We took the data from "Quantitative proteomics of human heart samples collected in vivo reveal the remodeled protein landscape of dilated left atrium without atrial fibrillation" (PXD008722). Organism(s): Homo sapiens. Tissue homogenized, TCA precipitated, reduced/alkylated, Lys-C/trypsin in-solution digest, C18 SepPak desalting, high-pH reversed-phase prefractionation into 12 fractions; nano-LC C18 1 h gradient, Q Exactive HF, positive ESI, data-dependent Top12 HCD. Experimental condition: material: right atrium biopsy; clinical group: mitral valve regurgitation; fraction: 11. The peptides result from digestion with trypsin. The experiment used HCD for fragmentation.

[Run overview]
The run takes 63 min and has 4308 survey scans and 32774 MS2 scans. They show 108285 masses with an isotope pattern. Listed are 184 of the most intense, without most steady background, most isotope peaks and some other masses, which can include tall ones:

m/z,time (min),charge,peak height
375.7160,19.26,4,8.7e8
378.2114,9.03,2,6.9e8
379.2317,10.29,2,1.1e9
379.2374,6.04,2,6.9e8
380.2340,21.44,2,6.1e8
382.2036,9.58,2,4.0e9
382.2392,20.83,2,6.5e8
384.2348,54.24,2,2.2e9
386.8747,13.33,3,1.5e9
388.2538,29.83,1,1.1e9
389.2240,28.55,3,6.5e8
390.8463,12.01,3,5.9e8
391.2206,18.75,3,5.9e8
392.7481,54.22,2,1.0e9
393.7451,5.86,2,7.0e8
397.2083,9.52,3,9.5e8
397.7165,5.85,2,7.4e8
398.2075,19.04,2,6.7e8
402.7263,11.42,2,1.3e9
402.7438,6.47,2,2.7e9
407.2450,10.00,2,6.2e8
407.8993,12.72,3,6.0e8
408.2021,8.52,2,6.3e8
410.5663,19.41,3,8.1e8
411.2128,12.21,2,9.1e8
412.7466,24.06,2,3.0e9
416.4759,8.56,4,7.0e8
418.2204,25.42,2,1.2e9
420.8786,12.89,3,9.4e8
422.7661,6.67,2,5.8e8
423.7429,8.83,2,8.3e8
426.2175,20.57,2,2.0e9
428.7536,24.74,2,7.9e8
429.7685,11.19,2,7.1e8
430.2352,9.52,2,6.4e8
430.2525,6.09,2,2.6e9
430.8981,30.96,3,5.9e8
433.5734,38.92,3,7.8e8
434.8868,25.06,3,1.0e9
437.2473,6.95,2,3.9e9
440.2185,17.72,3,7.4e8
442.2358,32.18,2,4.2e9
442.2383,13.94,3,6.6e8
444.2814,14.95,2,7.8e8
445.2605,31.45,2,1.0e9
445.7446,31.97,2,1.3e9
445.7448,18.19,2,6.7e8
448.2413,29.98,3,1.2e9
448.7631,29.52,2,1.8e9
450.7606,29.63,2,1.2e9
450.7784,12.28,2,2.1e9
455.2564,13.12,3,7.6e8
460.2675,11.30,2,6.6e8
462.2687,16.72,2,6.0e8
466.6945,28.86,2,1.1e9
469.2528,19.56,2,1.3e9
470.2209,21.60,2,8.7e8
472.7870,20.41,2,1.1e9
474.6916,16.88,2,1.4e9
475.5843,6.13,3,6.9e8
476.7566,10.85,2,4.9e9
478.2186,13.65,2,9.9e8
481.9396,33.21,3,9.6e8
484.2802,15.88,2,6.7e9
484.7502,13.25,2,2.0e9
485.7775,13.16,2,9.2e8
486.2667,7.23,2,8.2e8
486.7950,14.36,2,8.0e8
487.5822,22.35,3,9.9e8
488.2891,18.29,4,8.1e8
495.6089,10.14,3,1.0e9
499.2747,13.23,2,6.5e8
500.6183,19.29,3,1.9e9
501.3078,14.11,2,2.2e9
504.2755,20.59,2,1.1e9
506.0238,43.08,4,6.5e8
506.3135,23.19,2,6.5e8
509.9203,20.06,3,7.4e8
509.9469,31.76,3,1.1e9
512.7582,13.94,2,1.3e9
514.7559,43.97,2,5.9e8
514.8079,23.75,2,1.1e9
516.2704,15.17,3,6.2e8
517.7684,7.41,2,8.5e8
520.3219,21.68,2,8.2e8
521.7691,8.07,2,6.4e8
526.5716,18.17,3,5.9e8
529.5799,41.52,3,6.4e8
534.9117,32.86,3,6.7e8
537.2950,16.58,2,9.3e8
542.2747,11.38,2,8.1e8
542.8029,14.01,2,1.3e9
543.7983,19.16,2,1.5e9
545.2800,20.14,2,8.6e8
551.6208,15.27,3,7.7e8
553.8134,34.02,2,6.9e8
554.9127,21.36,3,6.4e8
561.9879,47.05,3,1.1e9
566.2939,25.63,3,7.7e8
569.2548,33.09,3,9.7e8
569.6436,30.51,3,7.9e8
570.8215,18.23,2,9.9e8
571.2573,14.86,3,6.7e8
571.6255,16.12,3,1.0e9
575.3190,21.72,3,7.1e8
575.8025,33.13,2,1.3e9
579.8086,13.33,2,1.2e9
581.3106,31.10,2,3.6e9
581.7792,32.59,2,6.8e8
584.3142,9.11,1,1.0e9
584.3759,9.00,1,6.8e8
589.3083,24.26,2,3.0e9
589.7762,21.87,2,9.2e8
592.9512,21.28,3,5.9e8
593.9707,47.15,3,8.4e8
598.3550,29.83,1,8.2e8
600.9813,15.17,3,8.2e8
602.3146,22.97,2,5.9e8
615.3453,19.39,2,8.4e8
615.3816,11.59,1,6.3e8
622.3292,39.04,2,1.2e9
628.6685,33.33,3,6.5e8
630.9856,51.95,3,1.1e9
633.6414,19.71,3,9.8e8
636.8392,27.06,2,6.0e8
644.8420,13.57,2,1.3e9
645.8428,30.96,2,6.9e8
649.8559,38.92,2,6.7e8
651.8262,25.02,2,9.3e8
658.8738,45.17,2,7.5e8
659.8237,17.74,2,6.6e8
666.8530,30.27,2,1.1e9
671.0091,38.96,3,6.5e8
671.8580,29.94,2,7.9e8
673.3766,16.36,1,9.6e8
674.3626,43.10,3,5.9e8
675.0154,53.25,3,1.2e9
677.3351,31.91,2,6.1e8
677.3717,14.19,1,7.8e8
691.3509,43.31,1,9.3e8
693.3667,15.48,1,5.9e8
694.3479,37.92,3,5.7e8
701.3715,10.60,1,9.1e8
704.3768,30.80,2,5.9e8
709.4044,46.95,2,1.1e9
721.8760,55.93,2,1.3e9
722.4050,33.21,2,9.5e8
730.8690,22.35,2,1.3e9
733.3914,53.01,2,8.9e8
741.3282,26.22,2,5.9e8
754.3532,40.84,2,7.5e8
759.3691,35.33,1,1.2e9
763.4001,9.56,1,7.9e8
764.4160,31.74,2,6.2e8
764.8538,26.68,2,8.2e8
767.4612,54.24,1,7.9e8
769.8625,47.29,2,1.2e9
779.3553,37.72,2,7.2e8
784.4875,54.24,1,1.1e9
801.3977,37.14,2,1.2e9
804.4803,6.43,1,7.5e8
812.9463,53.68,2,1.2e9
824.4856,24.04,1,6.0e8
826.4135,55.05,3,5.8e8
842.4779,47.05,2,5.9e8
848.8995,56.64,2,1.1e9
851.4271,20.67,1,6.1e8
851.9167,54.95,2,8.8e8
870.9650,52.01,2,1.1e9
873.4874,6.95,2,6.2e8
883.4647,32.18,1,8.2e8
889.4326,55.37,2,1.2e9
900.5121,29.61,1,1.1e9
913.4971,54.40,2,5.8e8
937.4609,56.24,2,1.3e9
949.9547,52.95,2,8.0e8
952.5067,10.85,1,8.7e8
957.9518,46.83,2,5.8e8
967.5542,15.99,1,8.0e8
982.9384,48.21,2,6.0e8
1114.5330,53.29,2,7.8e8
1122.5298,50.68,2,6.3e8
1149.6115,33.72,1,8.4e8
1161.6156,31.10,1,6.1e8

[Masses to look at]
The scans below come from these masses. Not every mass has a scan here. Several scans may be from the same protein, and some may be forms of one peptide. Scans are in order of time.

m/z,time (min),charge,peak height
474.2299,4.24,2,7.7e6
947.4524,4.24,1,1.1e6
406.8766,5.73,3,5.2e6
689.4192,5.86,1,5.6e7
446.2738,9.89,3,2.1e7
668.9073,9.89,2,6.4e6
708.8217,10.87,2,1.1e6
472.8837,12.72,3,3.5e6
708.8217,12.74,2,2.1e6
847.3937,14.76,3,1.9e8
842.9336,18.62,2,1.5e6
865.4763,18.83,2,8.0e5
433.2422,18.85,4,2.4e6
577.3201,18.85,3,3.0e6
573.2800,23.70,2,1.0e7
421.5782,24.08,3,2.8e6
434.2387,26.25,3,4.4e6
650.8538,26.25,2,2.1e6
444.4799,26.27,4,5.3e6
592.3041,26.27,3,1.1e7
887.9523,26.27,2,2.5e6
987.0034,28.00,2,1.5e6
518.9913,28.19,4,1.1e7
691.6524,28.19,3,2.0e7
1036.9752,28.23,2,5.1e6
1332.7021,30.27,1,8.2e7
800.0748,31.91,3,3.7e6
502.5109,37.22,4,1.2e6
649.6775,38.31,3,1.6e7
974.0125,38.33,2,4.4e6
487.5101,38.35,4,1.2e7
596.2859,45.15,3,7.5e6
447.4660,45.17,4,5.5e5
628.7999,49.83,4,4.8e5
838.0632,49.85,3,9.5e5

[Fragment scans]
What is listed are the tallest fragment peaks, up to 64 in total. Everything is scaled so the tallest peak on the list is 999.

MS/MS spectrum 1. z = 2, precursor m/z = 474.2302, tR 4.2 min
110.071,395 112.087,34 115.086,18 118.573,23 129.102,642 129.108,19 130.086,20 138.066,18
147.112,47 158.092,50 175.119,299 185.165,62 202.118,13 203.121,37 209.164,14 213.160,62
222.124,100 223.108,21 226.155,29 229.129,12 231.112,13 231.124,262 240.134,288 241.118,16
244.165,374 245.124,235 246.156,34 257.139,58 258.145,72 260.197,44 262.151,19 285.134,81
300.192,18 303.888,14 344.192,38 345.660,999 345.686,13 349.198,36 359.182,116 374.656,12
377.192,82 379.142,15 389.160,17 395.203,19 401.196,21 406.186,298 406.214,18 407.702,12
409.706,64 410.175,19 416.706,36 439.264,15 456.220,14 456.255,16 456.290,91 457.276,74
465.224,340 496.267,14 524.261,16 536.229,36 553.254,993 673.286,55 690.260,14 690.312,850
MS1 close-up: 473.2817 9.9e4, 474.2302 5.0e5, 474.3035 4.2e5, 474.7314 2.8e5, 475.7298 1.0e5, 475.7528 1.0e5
Proposed peptides:
  EKHFC[Carbamidomethyl]AR [99%]
Source protein: Galactose mutarotase (GALM, Q96C23)
Fragment assignments:
175.119	y1+ +R
246.156	y2+ +A
406.186	y3+ +C[Carbamidomethyl]
553.254	y4+ +F
690.312	y5+ +H
345.660	y5++
409.706	y6++ +K
258.145	b2+ +EK
395.203	b3+ +H
158.092	y1-NH3+
229.129	y2-NH3+
389.160	y3-NH3+
536.229	y4-NH3+
673.286	y5-NH3+
401.196	y6-NH3++
240.134	b2-H2O+
241.118	b2-NH3+
377.192	b3-H2O+
524.261	b4-H2O+
465.224	precursor-H2O++
257.139	int(HF-CO)
285.134	int(HF)
379.142	int(FC[Carbamidomethyl]A)
110.071	Imm-H
112.087	Imm-R-NH3

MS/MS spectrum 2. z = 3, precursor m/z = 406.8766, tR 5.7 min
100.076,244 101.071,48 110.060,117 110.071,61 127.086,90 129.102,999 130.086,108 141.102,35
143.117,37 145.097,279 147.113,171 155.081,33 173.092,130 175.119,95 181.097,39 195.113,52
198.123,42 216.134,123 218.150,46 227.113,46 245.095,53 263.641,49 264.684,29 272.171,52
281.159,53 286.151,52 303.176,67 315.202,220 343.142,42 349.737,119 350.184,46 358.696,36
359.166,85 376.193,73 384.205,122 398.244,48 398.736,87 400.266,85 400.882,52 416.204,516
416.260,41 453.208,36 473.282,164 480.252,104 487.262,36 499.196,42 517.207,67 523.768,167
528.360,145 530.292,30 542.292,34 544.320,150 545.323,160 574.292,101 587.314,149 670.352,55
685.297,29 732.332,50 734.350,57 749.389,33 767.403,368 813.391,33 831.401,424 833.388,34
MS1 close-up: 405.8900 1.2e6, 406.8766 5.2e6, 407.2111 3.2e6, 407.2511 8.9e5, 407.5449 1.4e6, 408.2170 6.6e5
Proposed peptides:
  ATSKPM[Oxidation]GGSAPAK [99%]
Source protein: Cytoskeleton-associated protein 5 (CKAP5, Q14008)
Fragment assignments:
147.113	y1+ +K
218.150	y2+ +A
315.202	y3+ +P
530.292	y6+ +GSA
587.314	y7+ +G
734.350	y8+ +M[Oxidation]
831.401	y9+ +P
416.204	y9++
480.252	y10++ +K
523.768	y11++ +S
574.292	y12++ +T
173.092	b2+ +AT
833.388	b9+
129.102	y1-H2O+
130.086	y1-NH3+
670.352	y8-CH4SO+
359.166	y8-NH3++
767.403	y9-CH4SO+
813.391	y9-H2O+
384.205	y9-CH4SO++
542.292	y12-CH4SO++
155.081	b2-H2O+
145.097	a2+
517.207	int(PM[Oxidation]GGSA)
Looks chimeric with: SRDKGQAGLQR (3+), giving y1+ 175.119, y2+ 303.176, y3+ 416.260, y4+ 473.282, b4+ 487.262, y5+ 544.320

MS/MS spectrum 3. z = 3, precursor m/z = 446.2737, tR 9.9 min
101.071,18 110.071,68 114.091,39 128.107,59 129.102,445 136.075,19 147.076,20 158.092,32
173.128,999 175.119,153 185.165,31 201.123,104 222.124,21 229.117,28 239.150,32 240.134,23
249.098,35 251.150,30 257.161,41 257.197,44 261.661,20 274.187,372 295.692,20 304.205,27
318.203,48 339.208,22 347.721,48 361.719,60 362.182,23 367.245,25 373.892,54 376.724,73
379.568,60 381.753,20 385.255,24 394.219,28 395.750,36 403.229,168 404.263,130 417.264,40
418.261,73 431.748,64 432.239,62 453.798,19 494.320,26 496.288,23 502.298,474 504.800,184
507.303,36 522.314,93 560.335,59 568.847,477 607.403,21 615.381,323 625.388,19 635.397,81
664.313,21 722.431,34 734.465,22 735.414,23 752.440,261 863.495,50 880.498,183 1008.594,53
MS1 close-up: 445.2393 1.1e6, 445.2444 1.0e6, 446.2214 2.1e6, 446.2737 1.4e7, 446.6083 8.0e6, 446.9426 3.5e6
Proposed peptides:
  SIKKQHLVEVR [99%]
Source protein: Cytoplasmic dynein 1 heavy chain 1 (DYNC1H1, Q14204)
Fragment assignments:
175.119	y1+ +R
274.187	y2+ +V
403.229	y3+ +E
502.298	y4+ +V
615.381	y5+ +L
752.440	y6+ +H
376.724	y6++
880.498	y7+ +Q
1008.594	y8+ +K
504.800	y8++
568.847	y9++ +K
379.568	y9+++
625.388	y10++ +I
417.264	y10+++
201.123	b2+ +SI
722.431	b6+
361.719	b6++
418.261	b7++ +L
158.092	y1-NH3+
257.161	y2-NH3+
735.414	y6-NH3+
431.748	y7-H2O++
432.239	y7-NH3++
496.288	y8-NH3++
560.335	y9-NH3++
173.128	a2+
229.117	int(VE)
251.150	int(HL)
257.197	int(KK)
385.255	int(KKQ)
394.219	int(KQH)
507.303	int(KQHL)
522.314	int(KKQH)
101.071	Imm-Q
110.071	Imm-H

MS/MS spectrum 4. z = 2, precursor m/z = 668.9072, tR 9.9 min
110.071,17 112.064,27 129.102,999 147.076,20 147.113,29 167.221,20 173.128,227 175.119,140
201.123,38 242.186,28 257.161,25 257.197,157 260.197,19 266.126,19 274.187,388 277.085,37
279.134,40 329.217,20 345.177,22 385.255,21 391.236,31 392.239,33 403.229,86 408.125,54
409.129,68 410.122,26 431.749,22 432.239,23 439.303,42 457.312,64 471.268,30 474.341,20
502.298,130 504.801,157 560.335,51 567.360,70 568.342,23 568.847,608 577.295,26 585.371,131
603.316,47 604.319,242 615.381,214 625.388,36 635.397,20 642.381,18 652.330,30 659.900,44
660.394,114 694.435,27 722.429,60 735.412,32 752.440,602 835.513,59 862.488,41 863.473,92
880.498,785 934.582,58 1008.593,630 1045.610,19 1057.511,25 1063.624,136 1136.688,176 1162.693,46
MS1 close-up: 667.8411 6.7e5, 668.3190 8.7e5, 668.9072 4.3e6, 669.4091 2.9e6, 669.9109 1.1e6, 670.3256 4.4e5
Same neutral mass as scan 3, at another charge and at about the same time. Recurring here: that scan's y4+, y5+, y6+, y7+, y8+, y8++, y9++ and y10++.
Proposed peptides:
  SIKKQHLVEVR [99%]
Source protein: Cytoplasmic dynein 1 heavy chain 1 (DYNC1H1, Q14204)
Fragment assignments:
175.119	y1+ +R
274.187	y2+ +V
403.229	y3+ +E
502.298	y4+ +V
615.381	y5+ +L
752.440	y6+ +H
880.498	y7+ +Q
1008.593	y8+ +K
504.801	y8++
1136.688	y9+ +K
568.847	y9++
625.388	y10++ +I
201.123	b2+ +SI
329.217	b3+ +K
457.312	b4+ +K
585.371	b5+ +Q
722.429	b6+ +H
835.513	b7+ +L
934.582	b8+ +V
1063.624	b9+ +E
1162.693	b10+ +V
257.161	y2-NH3+
735.412	y6-NH3+
862.488	y7-H2O+
863.473	y7-NH3+
431.749	y7-H2O++
432.239	y7-NH3++
560.335	y9-NH3++
439.303	b4-H2O+
567.360	b5-H2O+
568.342	b5-NH3+
1045.610	b9-H2O+
173.128	a2+
694.435	a6+
659.900	precursor-H2O++
660.394	precursor-NH3++
242.186	int(IK)
257.197	int(KK)
266.126	int(QH)
385.255	int(KKQ)
110.071	Imm-H

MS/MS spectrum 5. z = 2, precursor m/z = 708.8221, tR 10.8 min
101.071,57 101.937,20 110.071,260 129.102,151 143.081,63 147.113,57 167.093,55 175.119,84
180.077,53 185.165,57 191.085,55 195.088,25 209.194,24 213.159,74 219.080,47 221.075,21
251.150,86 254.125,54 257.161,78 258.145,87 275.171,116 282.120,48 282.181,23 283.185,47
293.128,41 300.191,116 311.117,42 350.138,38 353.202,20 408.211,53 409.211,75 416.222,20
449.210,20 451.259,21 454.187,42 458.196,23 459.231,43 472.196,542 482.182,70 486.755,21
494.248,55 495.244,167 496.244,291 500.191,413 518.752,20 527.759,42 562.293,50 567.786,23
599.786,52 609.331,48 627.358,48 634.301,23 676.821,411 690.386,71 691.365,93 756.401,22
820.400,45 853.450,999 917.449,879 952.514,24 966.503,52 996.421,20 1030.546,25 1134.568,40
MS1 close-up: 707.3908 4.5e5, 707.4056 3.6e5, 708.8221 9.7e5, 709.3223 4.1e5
Proposed peptides:
  SMSGHPEAAQM[Oxidation]VR [99%]
Source protein: Cytoskeleton-associated protein 5 (CKAP5, Q14008)
Fragment assignments:
175.119	y1+ +R
820.400	y7+
917.449	y8+ +P
459.231	y8++
527.759	y9++ +H
599.786	y11++ +SG
219.080	b2+ +SM
500.191	b5+ +SGH
996.421	b10+
257.161	y2-NH3+
627.358	y6-CH4SO+
756.401	y7-CH4SO+
853.450	y8-CH4SO+
518.752	y9-H2O++
1134.568	y11-CH4SO+
567.786	y11-CH4SO++
482.182	b5-H2O+
191.085	a2+
472.196	a5+
676.821	precursor-CH4SO++
282.120	int(SGH)
101.071	Imm-Q
110.071	Imm-H

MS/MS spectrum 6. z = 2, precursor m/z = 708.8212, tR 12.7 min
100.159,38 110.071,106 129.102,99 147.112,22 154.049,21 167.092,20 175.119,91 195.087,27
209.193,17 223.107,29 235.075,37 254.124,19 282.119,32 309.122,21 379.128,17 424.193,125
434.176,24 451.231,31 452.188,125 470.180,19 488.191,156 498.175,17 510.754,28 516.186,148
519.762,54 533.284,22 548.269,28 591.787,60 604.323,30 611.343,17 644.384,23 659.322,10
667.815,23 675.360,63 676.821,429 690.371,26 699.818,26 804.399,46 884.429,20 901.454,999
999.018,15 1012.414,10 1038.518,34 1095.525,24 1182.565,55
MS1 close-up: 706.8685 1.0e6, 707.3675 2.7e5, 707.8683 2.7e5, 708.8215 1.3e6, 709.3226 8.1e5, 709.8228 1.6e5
Proposed peptides:
  SM[Oxidation]SGHPEAAQMVR [99%]
Source protein: Cytoskeleton-associated protein 5 (CKAP5, Q14008)
Fragment assignments:
175.119	y1+ +R
533.284	y4+ +QMV
604.323	y5+ +A
675.360	y6+ +A
804.399	y7+ +E
901.454	y8+ +P
451.231	y8++
1038.518	y9+ +H
519.762	y9++
1095.525	y10+ +G
548.269	y10++
1182.565	y11+ +S
591.787	y11++
235.075	b2+ +SM[Oxidation]
379.128	b4+ +SG
516.186	b5+ +H
1012.414	b10+
884.429	y8-NH3+
510.754	y9-H2O++
452.188	b5-CH4SO+
498.175	b5-H2O+
488.191	a5+
676.821	precursor-CH4SO++
699.818	precursor-H2O++
167.092	int(GH-CO)
195.087	int(GH)
282.119	int(SGH)
110.071	Imm-H

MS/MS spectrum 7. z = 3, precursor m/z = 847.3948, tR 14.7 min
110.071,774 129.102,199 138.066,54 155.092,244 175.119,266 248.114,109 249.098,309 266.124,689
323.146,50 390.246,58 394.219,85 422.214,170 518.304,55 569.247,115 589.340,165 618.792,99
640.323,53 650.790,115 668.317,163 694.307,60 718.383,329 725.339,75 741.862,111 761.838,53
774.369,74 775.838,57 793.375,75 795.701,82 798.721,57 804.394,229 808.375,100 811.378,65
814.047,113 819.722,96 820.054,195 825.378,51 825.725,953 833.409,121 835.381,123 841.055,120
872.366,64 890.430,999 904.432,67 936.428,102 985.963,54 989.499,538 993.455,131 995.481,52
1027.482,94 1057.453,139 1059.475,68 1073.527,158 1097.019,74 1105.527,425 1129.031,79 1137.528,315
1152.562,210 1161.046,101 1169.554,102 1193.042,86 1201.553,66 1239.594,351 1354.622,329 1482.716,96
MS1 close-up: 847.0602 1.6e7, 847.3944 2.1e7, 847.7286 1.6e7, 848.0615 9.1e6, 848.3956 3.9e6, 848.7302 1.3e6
Proposed peptides: no peptide assigned

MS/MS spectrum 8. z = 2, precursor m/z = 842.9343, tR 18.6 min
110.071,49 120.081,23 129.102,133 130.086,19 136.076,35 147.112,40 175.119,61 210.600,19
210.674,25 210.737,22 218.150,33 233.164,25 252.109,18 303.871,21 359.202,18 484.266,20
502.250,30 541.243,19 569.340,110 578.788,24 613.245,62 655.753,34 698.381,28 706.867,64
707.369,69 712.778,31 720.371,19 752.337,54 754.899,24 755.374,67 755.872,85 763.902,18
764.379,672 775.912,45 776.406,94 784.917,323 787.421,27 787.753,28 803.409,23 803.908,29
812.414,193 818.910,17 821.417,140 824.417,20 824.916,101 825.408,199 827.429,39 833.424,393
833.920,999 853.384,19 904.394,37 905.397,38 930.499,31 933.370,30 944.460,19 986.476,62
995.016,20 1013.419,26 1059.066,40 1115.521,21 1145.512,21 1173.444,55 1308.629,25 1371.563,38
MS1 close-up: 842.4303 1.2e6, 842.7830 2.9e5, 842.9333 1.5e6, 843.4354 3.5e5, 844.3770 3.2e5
Proposed peptides:
  DSYGGPPRREPLPSR isolated at M+1 [50%]
Source protein: RNA-binding motif protein, X chromosome (RBMX, P38159) (or a close relative), if the peptide is right
Fragment assignments:
175.119	y1+ +R
359.202	y3+ +PS
569.340	y5+ +PL
698.381	y6+ +E
784.917	y14++
986.476	b9+
1115.521	b10+ +E
755.374	b14++
775.912	y14-H2O++
776.406	y14-NH3++
1308.629	b12-NH3+
833.424	precursor-H2O++
833.920	precursor-NH3++
136.076	Imm-Y
755.872	b14++ iso1

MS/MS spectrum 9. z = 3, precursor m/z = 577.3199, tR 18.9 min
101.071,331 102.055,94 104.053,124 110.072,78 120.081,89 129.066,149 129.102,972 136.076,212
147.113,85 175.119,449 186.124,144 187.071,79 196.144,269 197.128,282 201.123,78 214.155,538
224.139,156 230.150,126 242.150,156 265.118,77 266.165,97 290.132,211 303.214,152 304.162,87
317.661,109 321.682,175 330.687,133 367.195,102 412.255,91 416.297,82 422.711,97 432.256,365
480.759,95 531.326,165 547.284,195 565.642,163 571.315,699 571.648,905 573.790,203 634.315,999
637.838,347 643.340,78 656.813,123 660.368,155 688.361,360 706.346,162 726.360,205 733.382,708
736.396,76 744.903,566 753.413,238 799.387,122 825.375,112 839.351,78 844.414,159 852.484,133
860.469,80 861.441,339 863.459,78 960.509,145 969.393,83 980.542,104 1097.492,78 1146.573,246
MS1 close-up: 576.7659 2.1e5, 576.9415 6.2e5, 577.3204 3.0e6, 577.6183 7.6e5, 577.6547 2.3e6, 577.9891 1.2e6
Proposed peptides:
  QILTKGEVQVSDKER [99%]
Source protein: Ribosome maturation protein SBDS (SBDS, Q9Y3A5)
Fragment assignments:
175.119	y1+ +R
304.162	y2+ +E
432.256	y3+ +K
547.284	y4+ +D
634.315	y5+ +S
317.661	y5++
733.382	y6+ +V
367.195	y6++
861.441	y7+ +Q
960.509	y8+ +V
480.759	y8++
1146.573	y10+ +GE
573.790	y10++
637.838	y11++ +K
688.361	y12++ +T
744.903	y13++ +L
242.150	b2+ +QI
844.414	y7-NH3+
422.711	y7-NH3++
736.396	y13-NH3++
224.139	b2-H2O+
753.413	b7-NH3+
852.484	b8-NH3+
980.542	b9-NH3+
101.071	a1+
214.155	a2+
571.315	precursor-H2O+++
571.648	precursor-NH3+++
186.124	int(KG)
187.071	int(GE)
230.150	int(TK)
102.055	Imm-E

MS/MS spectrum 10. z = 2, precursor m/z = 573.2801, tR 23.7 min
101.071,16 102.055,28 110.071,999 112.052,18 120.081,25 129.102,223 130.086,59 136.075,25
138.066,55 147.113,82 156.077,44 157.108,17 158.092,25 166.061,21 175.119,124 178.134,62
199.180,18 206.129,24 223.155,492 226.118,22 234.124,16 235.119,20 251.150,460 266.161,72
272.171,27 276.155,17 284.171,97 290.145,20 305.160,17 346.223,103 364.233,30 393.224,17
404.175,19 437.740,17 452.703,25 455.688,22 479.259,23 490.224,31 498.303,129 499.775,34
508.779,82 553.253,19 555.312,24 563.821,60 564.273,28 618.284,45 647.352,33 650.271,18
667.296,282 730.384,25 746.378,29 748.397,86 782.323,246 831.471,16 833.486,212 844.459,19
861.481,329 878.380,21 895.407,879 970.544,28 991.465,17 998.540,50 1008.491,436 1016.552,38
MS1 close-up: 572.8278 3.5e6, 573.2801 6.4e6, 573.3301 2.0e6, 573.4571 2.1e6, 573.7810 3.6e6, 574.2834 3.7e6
Proposed peptides:
  HLIDNC[Carbamidomethyl]AFR [99%]
Source protein: Phosphorylase b kinase gamma catalytic chain, liver/testis isoform (PHKG2, P15735)
Fragment assignments:
175.119	y1+ +R
393.224	y3+ +AF
553.253	y4+ +C[Carbamidomethyl]
667.296	y5+ +N
782.323	y6+ +D
895.407	y7+ +I
1008.491	y8+ +L
251.150	b2+ +HL
364.233	b3+ +I
479.259	b4+ +D
157.108	y1-H2O+
158.092	y1-NH3+
305.160	y2-NH3+
650.271	y5-NH3+
878.380	y7-NH3+
991.465	y8-NH3+
346.223	b3-H2O+
404.175	b7-NH3++
223.155	a2+
564.273	precursor-H2O++
110.071	Imm-H
120.081	Imm-F

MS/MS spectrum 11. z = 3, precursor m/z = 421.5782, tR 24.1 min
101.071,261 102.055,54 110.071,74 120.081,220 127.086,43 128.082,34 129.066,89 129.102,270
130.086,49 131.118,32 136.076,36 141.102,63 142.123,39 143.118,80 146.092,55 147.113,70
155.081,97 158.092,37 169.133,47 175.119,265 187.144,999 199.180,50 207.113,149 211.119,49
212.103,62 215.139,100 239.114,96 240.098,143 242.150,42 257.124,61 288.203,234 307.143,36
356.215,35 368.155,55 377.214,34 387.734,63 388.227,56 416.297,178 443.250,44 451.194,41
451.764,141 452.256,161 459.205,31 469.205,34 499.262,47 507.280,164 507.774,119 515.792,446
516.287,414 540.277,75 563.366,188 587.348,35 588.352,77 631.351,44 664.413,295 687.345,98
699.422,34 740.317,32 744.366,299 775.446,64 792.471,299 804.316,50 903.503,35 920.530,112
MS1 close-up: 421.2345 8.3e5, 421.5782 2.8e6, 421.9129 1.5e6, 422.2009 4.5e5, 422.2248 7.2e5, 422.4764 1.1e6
Proposed peptides:
  TLQQQTFKIR [99%]
Source protein: UV excision repair protein RAD23 homolog A (RAD23A, P54725)
Fragment assignments:
175.119	y1+ +R
288.203	y2+ +I
416.297	y3+ +K
563.366	y4+ +F
664.413	y5+ +T
792.471	y6+ +Q
920.530	y7+ +Q
215.139	b2+ +TL
158.092	y1-NH3+
775.446	y6-NH3+
387.734	y6-H2O++
388.227	y6-NH3++
903.503	y7-NH3+
451.764	y7-H2O++
452.256	y7-NH3++
515.792	y8-H2O++
516.287	y8-NH3++
187.144	a2+
242.150	int(LQ)
257.124	int(QQ)
101.071	Imm-Q
120.081	Imm-F

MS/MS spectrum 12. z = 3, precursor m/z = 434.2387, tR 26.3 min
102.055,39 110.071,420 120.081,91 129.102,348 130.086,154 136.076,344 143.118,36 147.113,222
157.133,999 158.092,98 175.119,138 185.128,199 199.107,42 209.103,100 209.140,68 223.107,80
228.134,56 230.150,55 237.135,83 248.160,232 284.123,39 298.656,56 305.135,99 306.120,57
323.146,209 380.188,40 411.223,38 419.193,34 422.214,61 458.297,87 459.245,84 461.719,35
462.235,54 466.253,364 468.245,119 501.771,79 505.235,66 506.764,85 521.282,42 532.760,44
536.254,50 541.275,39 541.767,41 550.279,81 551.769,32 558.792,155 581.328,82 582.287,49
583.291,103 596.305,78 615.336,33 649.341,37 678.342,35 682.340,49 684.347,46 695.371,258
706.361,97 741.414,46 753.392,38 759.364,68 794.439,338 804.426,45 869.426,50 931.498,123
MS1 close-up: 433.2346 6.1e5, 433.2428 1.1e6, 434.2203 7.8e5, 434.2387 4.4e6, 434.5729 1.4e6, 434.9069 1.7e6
Proposed peptides:
  AINAHVNLGYTK [99%]
Source protein: Protein NipSnap homolog 3B (NIPSNAP3B, Q9BS92)
Fragment assignments:
147.113	y1+ +K
248.160	y2+ +T
411.223	y3+ +Y
468.245	y4+ +G
581.328	y5+ +L
695.371	y6+ +N
794.439	y7+ +V
931.498	y8+ +H
466.253	y8++
501.771	y9++ +A
558.792	y10++ +N
615.336	y11++ +I
185.128	b2+ +AI
129.102	y1-H2O+
130.086	y1-NH3+
230.150	y2-H2O+
678.342	y6-NH3+
550.279	y10-NH3++
157.133	a2+
209.103	int(AH)
209.140	int(HV-CO)
228.134	int(IN)
237.135	int(HV)
323.146	int(NAH)
422.214	int(NAHV)
110.071	Imm-H
136.076	Imm-Y

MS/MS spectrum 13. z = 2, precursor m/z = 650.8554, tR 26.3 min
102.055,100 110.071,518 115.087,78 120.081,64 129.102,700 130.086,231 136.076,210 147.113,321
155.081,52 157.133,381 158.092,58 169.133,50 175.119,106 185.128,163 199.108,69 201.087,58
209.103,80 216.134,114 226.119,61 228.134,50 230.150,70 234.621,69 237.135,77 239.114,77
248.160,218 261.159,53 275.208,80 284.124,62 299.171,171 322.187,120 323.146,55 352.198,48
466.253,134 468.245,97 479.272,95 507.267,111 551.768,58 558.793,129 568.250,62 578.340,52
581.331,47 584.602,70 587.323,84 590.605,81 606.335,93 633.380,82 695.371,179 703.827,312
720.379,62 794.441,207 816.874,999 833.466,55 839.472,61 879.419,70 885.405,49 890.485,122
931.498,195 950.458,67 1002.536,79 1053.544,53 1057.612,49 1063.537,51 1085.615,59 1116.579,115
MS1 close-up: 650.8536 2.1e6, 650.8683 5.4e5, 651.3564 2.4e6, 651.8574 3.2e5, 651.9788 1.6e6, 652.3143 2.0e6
Same neutral mass as scan 12, at another charge and at about the same time. Recurring here: scan 12's y2+, y4+, y5+, y6+, y7+, y8+, y8++ and y10++.
Proposed peptides:
  AINAHVNLGYTK [99%]
Source protein: Protein NipSnap homolog 3B (NIPSNAP3B, Q9BS92)
Fragment assignments:
147.113	y1+ +K
248.160	y2+ +T
468.245	y4+ +GY
581.331	y5+ +L
695.371	y6+ +N
794.441	y7+ +V
931.498	y8+ +H
466.253	y8++
1002.536	y9+ +A
1116.579	y10+ +N
558.793	y10++
185.128	b2+ +AI
299.171	b3+ +N
507.267	b5+ +AH
606.335	b6+ +V
720.379	b7+ +N
833.466	b8+ +L
890.485	b9+ +G
1053.544	b10+ +Y
129.102	y1-H2O+
130.086	y1-NH3+
230.150	y2-H2O+
352.198	b4-H2O+
157.133	a2+
479.272	a5+
578.340	a6+
209.103	int(AH)
228.134	int(IN)
237.135	int(HV)
323.146	int(NAH)
110.071	Imm-H
136.076	Imm-Y

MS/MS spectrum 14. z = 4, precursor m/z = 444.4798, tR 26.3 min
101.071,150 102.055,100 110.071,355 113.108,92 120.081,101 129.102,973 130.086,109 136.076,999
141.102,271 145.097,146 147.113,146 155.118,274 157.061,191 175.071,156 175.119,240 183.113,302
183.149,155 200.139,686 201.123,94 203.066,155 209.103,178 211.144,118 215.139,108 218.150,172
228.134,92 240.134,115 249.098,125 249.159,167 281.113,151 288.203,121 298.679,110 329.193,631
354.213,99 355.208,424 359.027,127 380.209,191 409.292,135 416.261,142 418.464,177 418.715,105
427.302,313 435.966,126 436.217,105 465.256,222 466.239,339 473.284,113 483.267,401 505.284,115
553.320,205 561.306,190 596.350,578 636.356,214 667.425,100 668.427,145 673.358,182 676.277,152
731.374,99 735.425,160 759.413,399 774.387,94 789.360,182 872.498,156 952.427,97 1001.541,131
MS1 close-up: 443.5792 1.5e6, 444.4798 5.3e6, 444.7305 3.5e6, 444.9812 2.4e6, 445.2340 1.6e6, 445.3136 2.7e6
Proposed peptides:
  NLSDSEKELYIQHAK [99%]
Source protein: Transcription factor A, mitochondrial (TFAM, Q00059)
Fragment assignments:
147.113	y1+ +K
218.150	y2+ +A
355.208	y3+ +H
483.267	y4+ +Q
596.350	y5+ +I
298.679	y5++
759.413	y6+ +Y
380.209	y6++
872.498	y7+ +L
1001.541	y8+ +E
673.358	y11++ +SEK
774.387	y13++ +SD
228.134	b2+ +NL
129.102	y1-H2O+
130.086	y1-NH3+
201.123	y2-NH3+
465.256	y4-H2O+
466.239	y4-NH3+
200.139	a2+
175.071	int(SD-CO)
203.066	int(SD)
209.103	int(HA)
101.071	Imm-Q
102.055	Imm-E
110.071	Imm-H
136.076	Imm-Y

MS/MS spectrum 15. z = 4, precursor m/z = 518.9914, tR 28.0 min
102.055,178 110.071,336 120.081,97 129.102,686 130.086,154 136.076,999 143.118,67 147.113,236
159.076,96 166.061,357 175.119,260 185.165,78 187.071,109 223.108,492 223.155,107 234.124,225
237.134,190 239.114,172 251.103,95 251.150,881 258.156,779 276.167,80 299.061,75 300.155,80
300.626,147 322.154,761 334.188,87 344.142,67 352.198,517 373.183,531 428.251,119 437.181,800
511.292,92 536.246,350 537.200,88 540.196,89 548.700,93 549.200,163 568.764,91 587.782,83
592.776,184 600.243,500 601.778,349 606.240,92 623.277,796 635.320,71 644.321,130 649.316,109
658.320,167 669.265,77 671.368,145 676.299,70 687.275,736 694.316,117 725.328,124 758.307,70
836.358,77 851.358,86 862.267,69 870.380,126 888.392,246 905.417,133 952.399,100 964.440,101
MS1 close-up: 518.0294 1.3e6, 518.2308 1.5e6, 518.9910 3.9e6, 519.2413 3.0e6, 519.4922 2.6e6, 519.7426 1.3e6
Proposed peptides:
  IHTPM[Oxidation]EYKGELASYDM[Oxidation]R [99%]
Source protein: Isocitrate dehydrogenase [NAD] subunit beta, mitochondrial (IDH3B, O43837)
Fragment assignments:
175.119	y1+ +R
322.154	y2+ +M[Oxidation]
437.181	y3+ +D
600.243	y4+ +Y
300.626	y4++
687.275	y5+ +S
344.142	y5++
758.307	y6+ +A
251.150	b2+ +IH
352.198	b3+ +T
725.328	b6+ +PM[Oxidation]E
888.392	b7+ +Y
601.778	b10++ +KGE
658.320	b11++ +L
258.156	y2-CH4SO+
373.183	y3-CH4SO+
536.246	y4-CH4SO+
623.277	y5-CH4SO+
669.265	y5-H2O+
694.316	y6-CH4SO+
334.188	b3-H2O+
870.380	b7-H2O+
592.776	b10-H2O++
649.316	b11-H2O++
223.155	a2+
159.076	int(AS)
187.071	int(GE)
223.108	int(SY-CO)
239.114	int(HT)
251.103	int(SY)
300.155	int(GEL)
428.251	int(KGEL)
537.200	int(PM[Oxidation]EY)
102.055	Imm-E
110.071	Imm-H
136.076	Imm-Y

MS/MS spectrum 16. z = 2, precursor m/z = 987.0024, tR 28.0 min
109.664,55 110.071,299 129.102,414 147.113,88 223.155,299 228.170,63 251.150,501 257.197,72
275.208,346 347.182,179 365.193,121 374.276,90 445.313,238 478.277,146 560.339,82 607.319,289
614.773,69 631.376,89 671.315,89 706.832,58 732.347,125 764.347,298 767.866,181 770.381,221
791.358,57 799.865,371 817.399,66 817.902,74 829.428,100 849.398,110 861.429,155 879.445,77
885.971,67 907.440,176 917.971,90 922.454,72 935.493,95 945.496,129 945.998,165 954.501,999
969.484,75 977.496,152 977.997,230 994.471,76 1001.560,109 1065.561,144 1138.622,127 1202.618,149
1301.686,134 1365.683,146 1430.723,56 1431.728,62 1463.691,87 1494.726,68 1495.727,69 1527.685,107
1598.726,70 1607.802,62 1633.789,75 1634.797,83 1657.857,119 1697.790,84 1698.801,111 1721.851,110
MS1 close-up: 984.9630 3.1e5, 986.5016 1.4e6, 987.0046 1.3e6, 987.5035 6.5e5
Proposed peptides:
  HLNLEYHSSM[Oxidation]IADAVKK isolated at M+1 [99%]
Source protein: Isocitrate dehydrogenase [NAD] subunit beta, mitochondrial (IDH3B, O43837)
Fragment assignments:
147.113	y1+ +K
275.208	y2+ +K
374.276	y3+ +V
445.313	y4+ +A
560.339	y5+ +D
631.376	y6+ +A
1065.561	y10+
1202.618	y11+ +H
1365.683	y12+ +Y
1494.726	y13+ +E
1607.802	y14+ +L
1721.851	y15+ +N
861.429	y15++
917.971	y16++ +L
251.150	b2+ +HL
365.193	b3+ +N
478.277	b4+ +L
607.319	b5+ +E
770.381	b6+ +Y
907.440	b7+ +H
994.471	b8+ +S
614.773	b10++ +SM[Oxidation]
671.315	b11++ +I
706.832	b12++ +A
1527.685	b13+ +D
764.347	b13++
1598.726	b14+ +A
799.865	b14++
1697.790	b15+ +V
849.398	b15++
129.102	y1-H2O+
257.197	y2-H2O+
1001.560	y10-CH4SO+
1138.622	y11-CH4SO+
1301.686	y12-CH4SO+
1430.723	y13-CH4SO+
1657.857	y15-CH4SO+
829.428	y15-CH4SO++
885.971	y16-CH4SO++
347.182	b3-H2O+
1463.691	b13-CH4SO+
791.358	b14-NH3++
1633.789	b15-CH4SO+
223.155	a2+
879.445	a7+
954.501	precursor-CH4SO++
977.496	precursor-H2O++
228.170	int(VK)
110.071	Imm-H
977.997	precursor-H2O++ iso1
1431.728	y13-CH4SO+ iso1
1495.727	y13+ iso1
1634.797	b15-CH4SO+ iso1
1698.801	b15+ iso1

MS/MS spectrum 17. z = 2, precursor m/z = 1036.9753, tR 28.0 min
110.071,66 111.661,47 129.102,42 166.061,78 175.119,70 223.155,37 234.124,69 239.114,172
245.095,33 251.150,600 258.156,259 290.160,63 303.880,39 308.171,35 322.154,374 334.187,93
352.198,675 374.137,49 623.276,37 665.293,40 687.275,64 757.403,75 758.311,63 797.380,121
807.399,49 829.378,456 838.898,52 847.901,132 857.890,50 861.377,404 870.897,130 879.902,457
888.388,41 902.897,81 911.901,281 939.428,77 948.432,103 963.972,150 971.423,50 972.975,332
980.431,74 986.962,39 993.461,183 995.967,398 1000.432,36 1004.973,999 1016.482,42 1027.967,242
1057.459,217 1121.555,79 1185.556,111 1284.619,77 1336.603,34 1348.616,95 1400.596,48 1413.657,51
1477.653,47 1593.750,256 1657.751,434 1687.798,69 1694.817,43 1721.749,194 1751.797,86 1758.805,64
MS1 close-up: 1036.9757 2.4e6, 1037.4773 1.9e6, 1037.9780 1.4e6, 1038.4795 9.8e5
The same neutral mass as scan 15, in a different charge state and at about the same time. Shared peaks include that scan's b2+, b3+, b7+, y1+, y2+, y5+ and y6+.
Proposed peptides:
  IHTPM[Oxidation]EYKGELASYDM[Oxidation]R [99%]
Source protein: Isocitrate dehydrogenase [NAD] subunit beta, mitochondrial (IDH3B, O43837)
Fragment assignments:
175.119	y1+ +R
322.154	y2+ +M[Oxidation]
687.275	y5+ +SYD
758.311	y6+ +A
1000.432	y8+ +EL
1057.459	y9+ +G
1185.556	y10+ +K
1348.616	y11+ +Y
1477.653	y12+ +E
1721.749	y14+ +PM[Oxidation]
861.377	y14++
911.901	y15++ +T
980.431	y16++ +H
251.150	b2+ +IH
352.198	b3+ +T
888.388	b7+
1016.482	b8+ +K
1751.797	b15+
258.156	y2-CH4SO+
623.276	y5-CH4SO+
807.399	y7-CH4SO+
993.461	y9-CH4SO+
1121.555	y10-CH4SO+
1284.619	y11-CH4SO+
1413.657	y12-CH4SO+
1657.751	y14-CH4SO+
829.378	y14-CH4SO++
1758.805	y15-CH4SO+
879.902	y15-CH4SO++
902.897	y15-H2O++
948.432	y16-CH4SO++
971.423	y16-H2O++
334.187	b3-H2O+
1687.798	b15-CH4SO+
223.155	a2+
1004.973	precursor-CH4SO++
1027.967	precursor-H2O++
239.114	int(HT)
245.095	int(PM[Oxidation])
374.137	int(PM[Oxidation]E)
665.293	int(PM[Oxidation]EYK)
110.071	Imm-H

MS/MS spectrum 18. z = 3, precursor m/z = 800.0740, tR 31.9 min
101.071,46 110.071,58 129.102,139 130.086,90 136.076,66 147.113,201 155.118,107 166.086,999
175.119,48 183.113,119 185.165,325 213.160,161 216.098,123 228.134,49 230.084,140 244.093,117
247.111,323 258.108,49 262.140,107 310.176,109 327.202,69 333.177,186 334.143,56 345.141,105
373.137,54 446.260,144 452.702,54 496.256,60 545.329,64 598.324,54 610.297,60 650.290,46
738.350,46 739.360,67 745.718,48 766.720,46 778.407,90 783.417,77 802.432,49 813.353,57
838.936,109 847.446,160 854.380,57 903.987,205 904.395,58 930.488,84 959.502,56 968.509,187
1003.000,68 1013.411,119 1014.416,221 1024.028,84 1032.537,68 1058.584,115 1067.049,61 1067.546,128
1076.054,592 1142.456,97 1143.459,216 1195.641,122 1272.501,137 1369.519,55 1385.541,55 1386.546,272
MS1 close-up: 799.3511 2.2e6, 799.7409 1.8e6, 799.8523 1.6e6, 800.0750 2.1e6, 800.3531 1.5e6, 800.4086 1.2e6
Proposed peptides:
  VM[Oxidation]SQEIQEQLHKQQEVIADK isolated at M+1 [99%]
Source protein: Cytoplasmic dynein 1 heavy chain 1 (DYNC1H1, Q14204)
Fragment assignments:
147.113	y1+ +K
262.140	y2+ +D
333.177	y3+ +A
446.260	y4+ +I
545.329	y5+ +V
802.432	y7+ +QE
930.488	y8+ +Q
1058.584	y9+ +K
1195.641	y10+ +H
598.324	y10++
783.417	y13++ +EQL
847.446	y14++ +Q
903.987	y15++ +I
968.509	y16++ +E
1032.537	y17++ +Q
1076.054	y18++ +S
766.720	y19+++ +M[Oxidation]
247.111	b2+ +VM[Oxidation]
334.143	b3+ +S
129.102	y1-H2O+
130.086	y1-NH3+
838.936	y14-NH3++
959.502	y16-H2O++
1067.049	y18-H2O++
1067.546	y18-NH3++
183.113	b2-CH4SO+
778.407	precursor-CH4SO+++
185.165	int(VI-CO)
213.160	int(VI)
216.098	int(SQ)
258.108	int(QE)
345.141	int(SQE)
101.071	Imm-Q
110.071	Imm-H

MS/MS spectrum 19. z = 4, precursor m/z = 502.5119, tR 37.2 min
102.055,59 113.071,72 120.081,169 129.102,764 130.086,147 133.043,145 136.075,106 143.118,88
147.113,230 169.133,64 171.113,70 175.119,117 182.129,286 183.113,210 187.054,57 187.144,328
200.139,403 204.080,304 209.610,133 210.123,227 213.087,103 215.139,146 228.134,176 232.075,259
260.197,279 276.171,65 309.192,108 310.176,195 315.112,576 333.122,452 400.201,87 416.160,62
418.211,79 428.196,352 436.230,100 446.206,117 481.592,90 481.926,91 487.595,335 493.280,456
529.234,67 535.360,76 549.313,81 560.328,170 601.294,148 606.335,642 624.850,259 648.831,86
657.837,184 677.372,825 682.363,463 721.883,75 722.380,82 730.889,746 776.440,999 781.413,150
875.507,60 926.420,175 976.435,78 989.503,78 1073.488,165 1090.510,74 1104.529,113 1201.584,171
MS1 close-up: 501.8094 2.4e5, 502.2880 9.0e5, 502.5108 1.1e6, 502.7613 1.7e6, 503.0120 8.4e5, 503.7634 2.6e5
Proposed peptides:
  C[Carbamidomethyl]ATITPDEARVEEFKLK [99%]
Source protein: Isocitrate dehydrogenase [NADP], mitochondrial (IDH2, P48735)
Fragment assignments:
147.113	y1+ +K
260.197	y2+ +L
535.360	y4+ +FK
560.328	y9++
624.850	y10++ +E
682.363	y11++ +D
730.889	y12++ +P
487.595	y12+++
781.413	y13++ +T
232.075	b2+ +C[Carbamidomethyl]A
333.122	b3+ +T
446.206	b4+ +I
129.102	y1-H2O+
130.086	y1-NH3+
721.883	y12-H2O++
722.380	y12-NH3++
315.112	b3-H2O+
428.196	b4-H2O+
133.043	a1+
204.080	a2+
418.211	a4+
102.055	Imm-E
120.081	Imm-F
Looks chimeric with: QVVAGLNFR (2+), giving y1+ 175.119, b2+ 228.134, y3+ 436.230, y4+ 549.313, y5+ 606.335, y6+ 677.372, y7+ 776.440, y8+ 875.507

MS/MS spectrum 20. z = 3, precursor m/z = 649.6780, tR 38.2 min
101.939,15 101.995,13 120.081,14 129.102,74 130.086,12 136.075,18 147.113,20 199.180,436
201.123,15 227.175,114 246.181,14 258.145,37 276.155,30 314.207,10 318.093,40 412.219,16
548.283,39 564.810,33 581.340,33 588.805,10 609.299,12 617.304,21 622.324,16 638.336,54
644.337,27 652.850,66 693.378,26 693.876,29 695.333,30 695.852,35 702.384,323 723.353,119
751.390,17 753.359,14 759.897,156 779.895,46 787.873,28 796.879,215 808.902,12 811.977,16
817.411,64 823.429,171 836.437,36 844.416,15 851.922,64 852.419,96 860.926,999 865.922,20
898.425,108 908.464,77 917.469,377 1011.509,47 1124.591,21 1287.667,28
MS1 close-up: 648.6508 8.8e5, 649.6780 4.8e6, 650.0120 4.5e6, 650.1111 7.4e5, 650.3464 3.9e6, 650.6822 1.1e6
Proposed peptides:
  ILSDDVPIRDYRIDEK [99%]
Source protein: UV excision repair protein RAD23 homolog A (RAD23A, P54725)
Fragment assignments:
147.113	y1+ +K
276.155	y2+ +E
823.429	y6+
412.219	y6++
652.850	y10++
702.384	y11++ +V
759.897	y12++ +D
817.411	y13++ +D
860.926	y14++ +S
917.469	y15++ +L
227.175	b2+ +IL
314.207	b3+ +S
1124.591	b10+
1287.667	b11+ +Y
644.337	b11++
836.437	b14++ +RID
129.102	y1-H2O+
130.086	y1-NH3+
258.145	y2-H2O+
693.378	y11-H2O++
693.876	y11-NH3++
751.390	y12-NH3++
808.902	y13-NH3++
851.922	y14-H2O++
852.419	y14-NH3++
908.464	y15-H2O++
199.180	a2+
201.123	int(LS)
318.093	int(SDD)
548.283	int(IRDY)
136.075	Imm-Y

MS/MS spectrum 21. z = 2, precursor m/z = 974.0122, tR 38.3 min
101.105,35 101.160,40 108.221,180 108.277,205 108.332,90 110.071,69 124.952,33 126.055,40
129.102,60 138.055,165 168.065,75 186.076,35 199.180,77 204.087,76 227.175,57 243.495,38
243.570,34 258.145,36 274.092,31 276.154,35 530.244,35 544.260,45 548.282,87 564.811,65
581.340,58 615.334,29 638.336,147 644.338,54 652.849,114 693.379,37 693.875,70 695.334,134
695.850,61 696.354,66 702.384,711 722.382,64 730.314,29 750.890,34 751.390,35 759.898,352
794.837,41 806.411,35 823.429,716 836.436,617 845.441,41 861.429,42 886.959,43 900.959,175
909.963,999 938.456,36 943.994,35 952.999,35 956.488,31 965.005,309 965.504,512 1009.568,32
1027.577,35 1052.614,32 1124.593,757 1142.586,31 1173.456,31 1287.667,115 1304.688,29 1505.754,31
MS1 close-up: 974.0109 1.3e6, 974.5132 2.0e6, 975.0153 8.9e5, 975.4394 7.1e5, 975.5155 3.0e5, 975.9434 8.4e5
Same neutral mass as scan 20, at another charge and at about the same time. The peaks in common include scan 20's b10+, b11+, b14++, y2+, y6+, y10++, y11++ and y12++.
Proposed peptides:
  ILSDDVPIRDYRIDEK [99%]
Source protein: UV excision repair protein RAD23 homolog A (RAD23A, P54725)
Fragment assignments:
276.154	y2+ +EK
823.429	y6+
938.456	y7+ +D
1304.688	y10+ +PIR
652.849	y10++
702.384	y11++ +V
759.898	y12++ +D
227.175	b2+ +IL
544.260	b5+ +SDD
1009.568	b9+
1124.593	b10+ +D
1287.667	b11+ +Y
722.382	b12++ +R
836.436	b14++ +ID
900.959	b15++ +E
129.102	y1-H2O+
258.145	y2-H2O+
693.379	y11-H2O++
693.875	y11-NH3++
750.890	y12-H2O++
751.390	y12-NH3++
199.180	a2+
965.005	precursor-H2O++
965.504	precursor-NH3++
548.282	int(IRDY)

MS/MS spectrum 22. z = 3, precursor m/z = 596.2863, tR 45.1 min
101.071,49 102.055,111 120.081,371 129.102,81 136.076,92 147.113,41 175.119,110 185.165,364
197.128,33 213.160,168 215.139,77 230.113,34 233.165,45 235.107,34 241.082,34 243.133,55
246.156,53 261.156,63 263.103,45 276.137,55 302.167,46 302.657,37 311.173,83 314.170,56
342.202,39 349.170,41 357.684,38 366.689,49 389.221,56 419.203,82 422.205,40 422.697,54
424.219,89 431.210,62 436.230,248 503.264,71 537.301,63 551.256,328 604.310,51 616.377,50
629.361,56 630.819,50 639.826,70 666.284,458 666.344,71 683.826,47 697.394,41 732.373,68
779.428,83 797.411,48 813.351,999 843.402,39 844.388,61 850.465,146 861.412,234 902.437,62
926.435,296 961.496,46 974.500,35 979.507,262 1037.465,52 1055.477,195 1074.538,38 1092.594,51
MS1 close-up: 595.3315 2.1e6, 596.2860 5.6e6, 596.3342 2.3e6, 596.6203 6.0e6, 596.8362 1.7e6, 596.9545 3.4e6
Proposed peptides:
  M[Oxidation]KLNTQEIFDDW[Trp->Kynurenin]AR [90%]
Source protein: Cytoplasmic dynein 1 heavy chain 1 (DYNC1H1, Q14204)
Fragment assignments:
175.119	y1+ +R
246.156	y2+ +A
436.230	y3+ +W[Trp->Kynurenin]
551.256	y4+ +D
666.284	y5+ +D
813.351	y6+ +F
926.435	y7+ +I
1055.477	y8+ +E
276.137	b2+ +M[Oxidation]K
389.221	b3+ +L
503.264	b4+ +N
604.310	b5+ +T
302.657	b5++
732.373	b6+ +Q
366.689	b6++
861.412	b7+ +E
431.210	b7++
974.500	b8+ +I
419.203	y3-NH3+
1037.465	y8-H2O+
243.133	b4-H2O++
357.684	b6-H2O++
797.411	b7-CH4SO+
843.402	b7-H2O+
844.388	b7-NH3+
422.205	b7-H2O++
422.697	b7-NH3++
230.113	int(TQ)
235.107	int(FD-CO)
263.103	int(FD)
101.071	Imm-Q
102.055	Imm-E
120.081	Imm-F

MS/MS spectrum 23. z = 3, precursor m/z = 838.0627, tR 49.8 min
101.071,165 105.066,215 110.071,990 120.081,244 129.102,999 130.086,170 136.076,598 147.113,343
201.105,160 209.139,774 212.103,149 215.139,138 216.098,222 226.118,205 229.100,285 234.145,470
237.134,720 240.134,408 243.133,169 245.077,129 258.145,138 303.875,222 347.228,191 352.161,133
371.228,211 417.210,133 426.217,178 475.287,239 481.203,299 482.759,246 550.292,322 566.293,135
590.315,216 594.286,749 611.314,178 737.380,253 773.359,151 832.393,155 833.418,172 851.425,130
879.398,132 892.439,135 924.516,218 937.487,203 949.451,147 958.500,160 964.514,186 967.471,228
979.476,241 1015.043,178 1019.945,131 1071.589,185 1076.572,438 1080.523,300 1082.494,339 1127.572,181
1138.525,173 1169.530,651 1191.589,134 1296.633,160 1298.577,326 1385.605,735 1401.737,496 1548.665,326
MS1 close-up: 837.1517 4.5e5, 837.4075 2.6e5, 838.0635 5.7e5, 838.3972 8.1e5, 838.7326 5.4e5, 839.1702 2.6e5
Proposed peptides:
  HVDEIKELYSESDETFDQISK [99%]
Source protein: Multimerin-2 (MMRN2, Q9H8L6)
Fragment assignments:
147.113	y1+ +K
234.145	y2+ +S
347.228	y3+ +I
475.287	y4+ +Q
590.315	y5+ +D
737.380	y6+ +F
967.471	y8+ +ET
1082.494	y9+ +D
1169.530	y10+ +S
1298.577	y11+ +E
1385.605	y12+ +S
1548.665	y13+ +Y
1138.525	y19++
237.134	b2+ +HV
352.161	b3+ +D
481.203	b4+ +E
594.286	b5+ +I
851.425	b7+ +KE
426.217	b7++
964.514	b8+ +L
482.759	b8++
1127.572	b9+ +Y
773.359	b13++
129.102	y1-H2O+
130.086	y1-NH3+
833.418	b7-H2O+
417.210	b7-H2O++
879.398	b15-H2O++
209.139	a2+
566.293	a5+
832.393	precursor-NH3+++
215.139	int(EI-CO)
240.134	int(KE-H2O)
243.133	int(EI)
245.077	int(DE)
258.145	int(KE)
371.228	int(EIK)
101.071	Imm-Q
110.071	Imm-H
120.081	Imm-F
136.076	Imm-Y

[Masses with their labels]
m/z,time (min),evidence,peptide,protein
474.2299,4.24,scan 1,EKHFC[Carbamidomethyl]AR,GALM
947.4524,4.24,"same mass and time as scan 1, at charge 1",EKHFC[Carbamidomethyl]AR,GALM
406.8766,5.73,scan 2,ATSKPM[Oxidation]GGSAPAK,CKAP5
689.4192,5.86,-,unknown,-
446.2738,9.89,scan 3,SIKKQHLVEVR,DYNC1H1
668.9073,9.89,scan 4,SIKKQHLVEVR,DYNC1H1
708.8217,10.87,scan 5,SMSGHPEAAQM[Oxidation]VR,CKAP5
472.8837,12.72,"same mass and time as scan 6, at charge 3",SM[Oxidation]SGHPEAAQMVR,CKAP5
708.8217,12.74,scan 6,SM[Oxidation]SGHPEAAQMVR,CKAP5
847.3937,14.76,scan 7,unknown,-
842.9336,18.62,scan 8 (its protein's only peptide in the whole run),DSYGGPPRREPLPSR isolated at M+1 (uncertain),"RBMX (or a close relative), if the peptide is right (rests on one peptide)"
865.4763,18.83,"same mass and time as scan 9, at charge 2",QILTKGEVQVSDKER,SBDS
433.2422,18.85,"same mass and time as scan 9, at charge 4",QILTKGEVQVSDKER,SBDS
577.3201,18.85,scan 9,QILTKGEVQVSDKER,SBDS
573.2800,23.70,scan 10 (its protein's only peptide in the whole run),HLIDNC[Carbamidomethyl]AFR,PHKG2 (rests on one peptide)
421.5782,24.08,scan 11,TLQQQTFKIR,RAD23A
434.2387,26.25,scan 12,AINAHVNLGYTK,NIPSNAP3B
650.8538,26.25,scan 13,AINAHVNLGYTK,NIPSNAP3B
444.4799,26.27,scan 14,NLSDSEKELYIQHAK,TFAM
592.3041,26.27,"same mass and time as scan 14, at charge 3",NLSDSEKELYIQHAK,TFAM
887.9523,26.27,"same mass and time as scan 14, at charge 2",NLSDSEKELYIQHAK,TFAM
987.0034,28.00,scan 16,HLNLEYHSSM[Oxidation]IADAVKK isolated at M+1,IDH3B
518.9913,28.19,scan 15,IHTPM[Oxidation]EYKGELASYDM[Oxidation]R,IDH3B
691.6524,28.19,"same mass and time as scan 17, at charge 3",IHTPM[Oxidation]EYKGELASYDM[Oxidation]R,IDH3B
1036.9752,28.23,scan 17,IHTPM[Oxidation]EYKGELASYDM[Oxidation]R,IDH3B
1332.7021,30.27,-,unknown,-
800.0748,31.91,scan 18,VM[Oxidation]SQEIQEQLHKQQEVIADK isolated at M+1,DYNC1H1
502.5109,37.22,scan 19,C[Carbamidomethyl]ATITPDEARVEEFKLK,IDH2
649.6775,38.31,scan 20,ILSDDVPIRDYRIDEK,RAD23A
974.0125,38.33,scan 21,ILSDDVPIRDYRIDEK,RAD23A
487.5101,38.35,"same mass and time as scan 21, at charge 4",ILSDDVPIRDYRIDEK,RAD23A
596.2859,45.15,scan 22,M[Oxidation]KLNTQEIFDDW[Trp->Kynurenin]AR,DYNC1H1
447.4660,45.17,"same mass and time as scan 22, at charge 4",M[Oxidation]KLNTQEIFDDW[Trp->Kynurenin]AR,DYNC1H1
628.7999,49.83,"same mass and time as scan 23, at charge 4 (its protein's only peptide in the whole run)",HVDEIKELYSESDETFDQISK,MMRN2 (rests on one peptide)
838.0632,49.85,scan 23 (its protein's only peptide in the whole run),HVDEIKELYSESDETFDQISK,MMRN2 (rests on one peptide)

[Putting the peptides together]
- Scans 2, 5 and 6: 2 peptides of Cytoskeleton-associated protein 5 (CKAP5, Q14008). These scans cover residues 1090-1102 and 1469-1481 of its 2032 residues.
- Scans 3, 4, 18 and 22: 3 peptides of Cytoplasmic dynein 1 heavy chain 1 (DYNC1H1, Q14204). These scans cover residues 691-704, 3255-3274 and 3298-3308 of its 4646 residues.
- Scans 11, 20 and 21: 2 peptides of UV excision repair protein RAD23 homolog A (RAD23A, P54725). These scans cover residues 9-18 and 54-69 of its 363 residues.
- Scans 15, 16 and 17: 2 peptides of Isocitrate dehydrogenase [NAD] subunit beta, mitochondrial (IDH3B, O43837). These scans cover residues 115-131 and 335-351 of its 385 residues.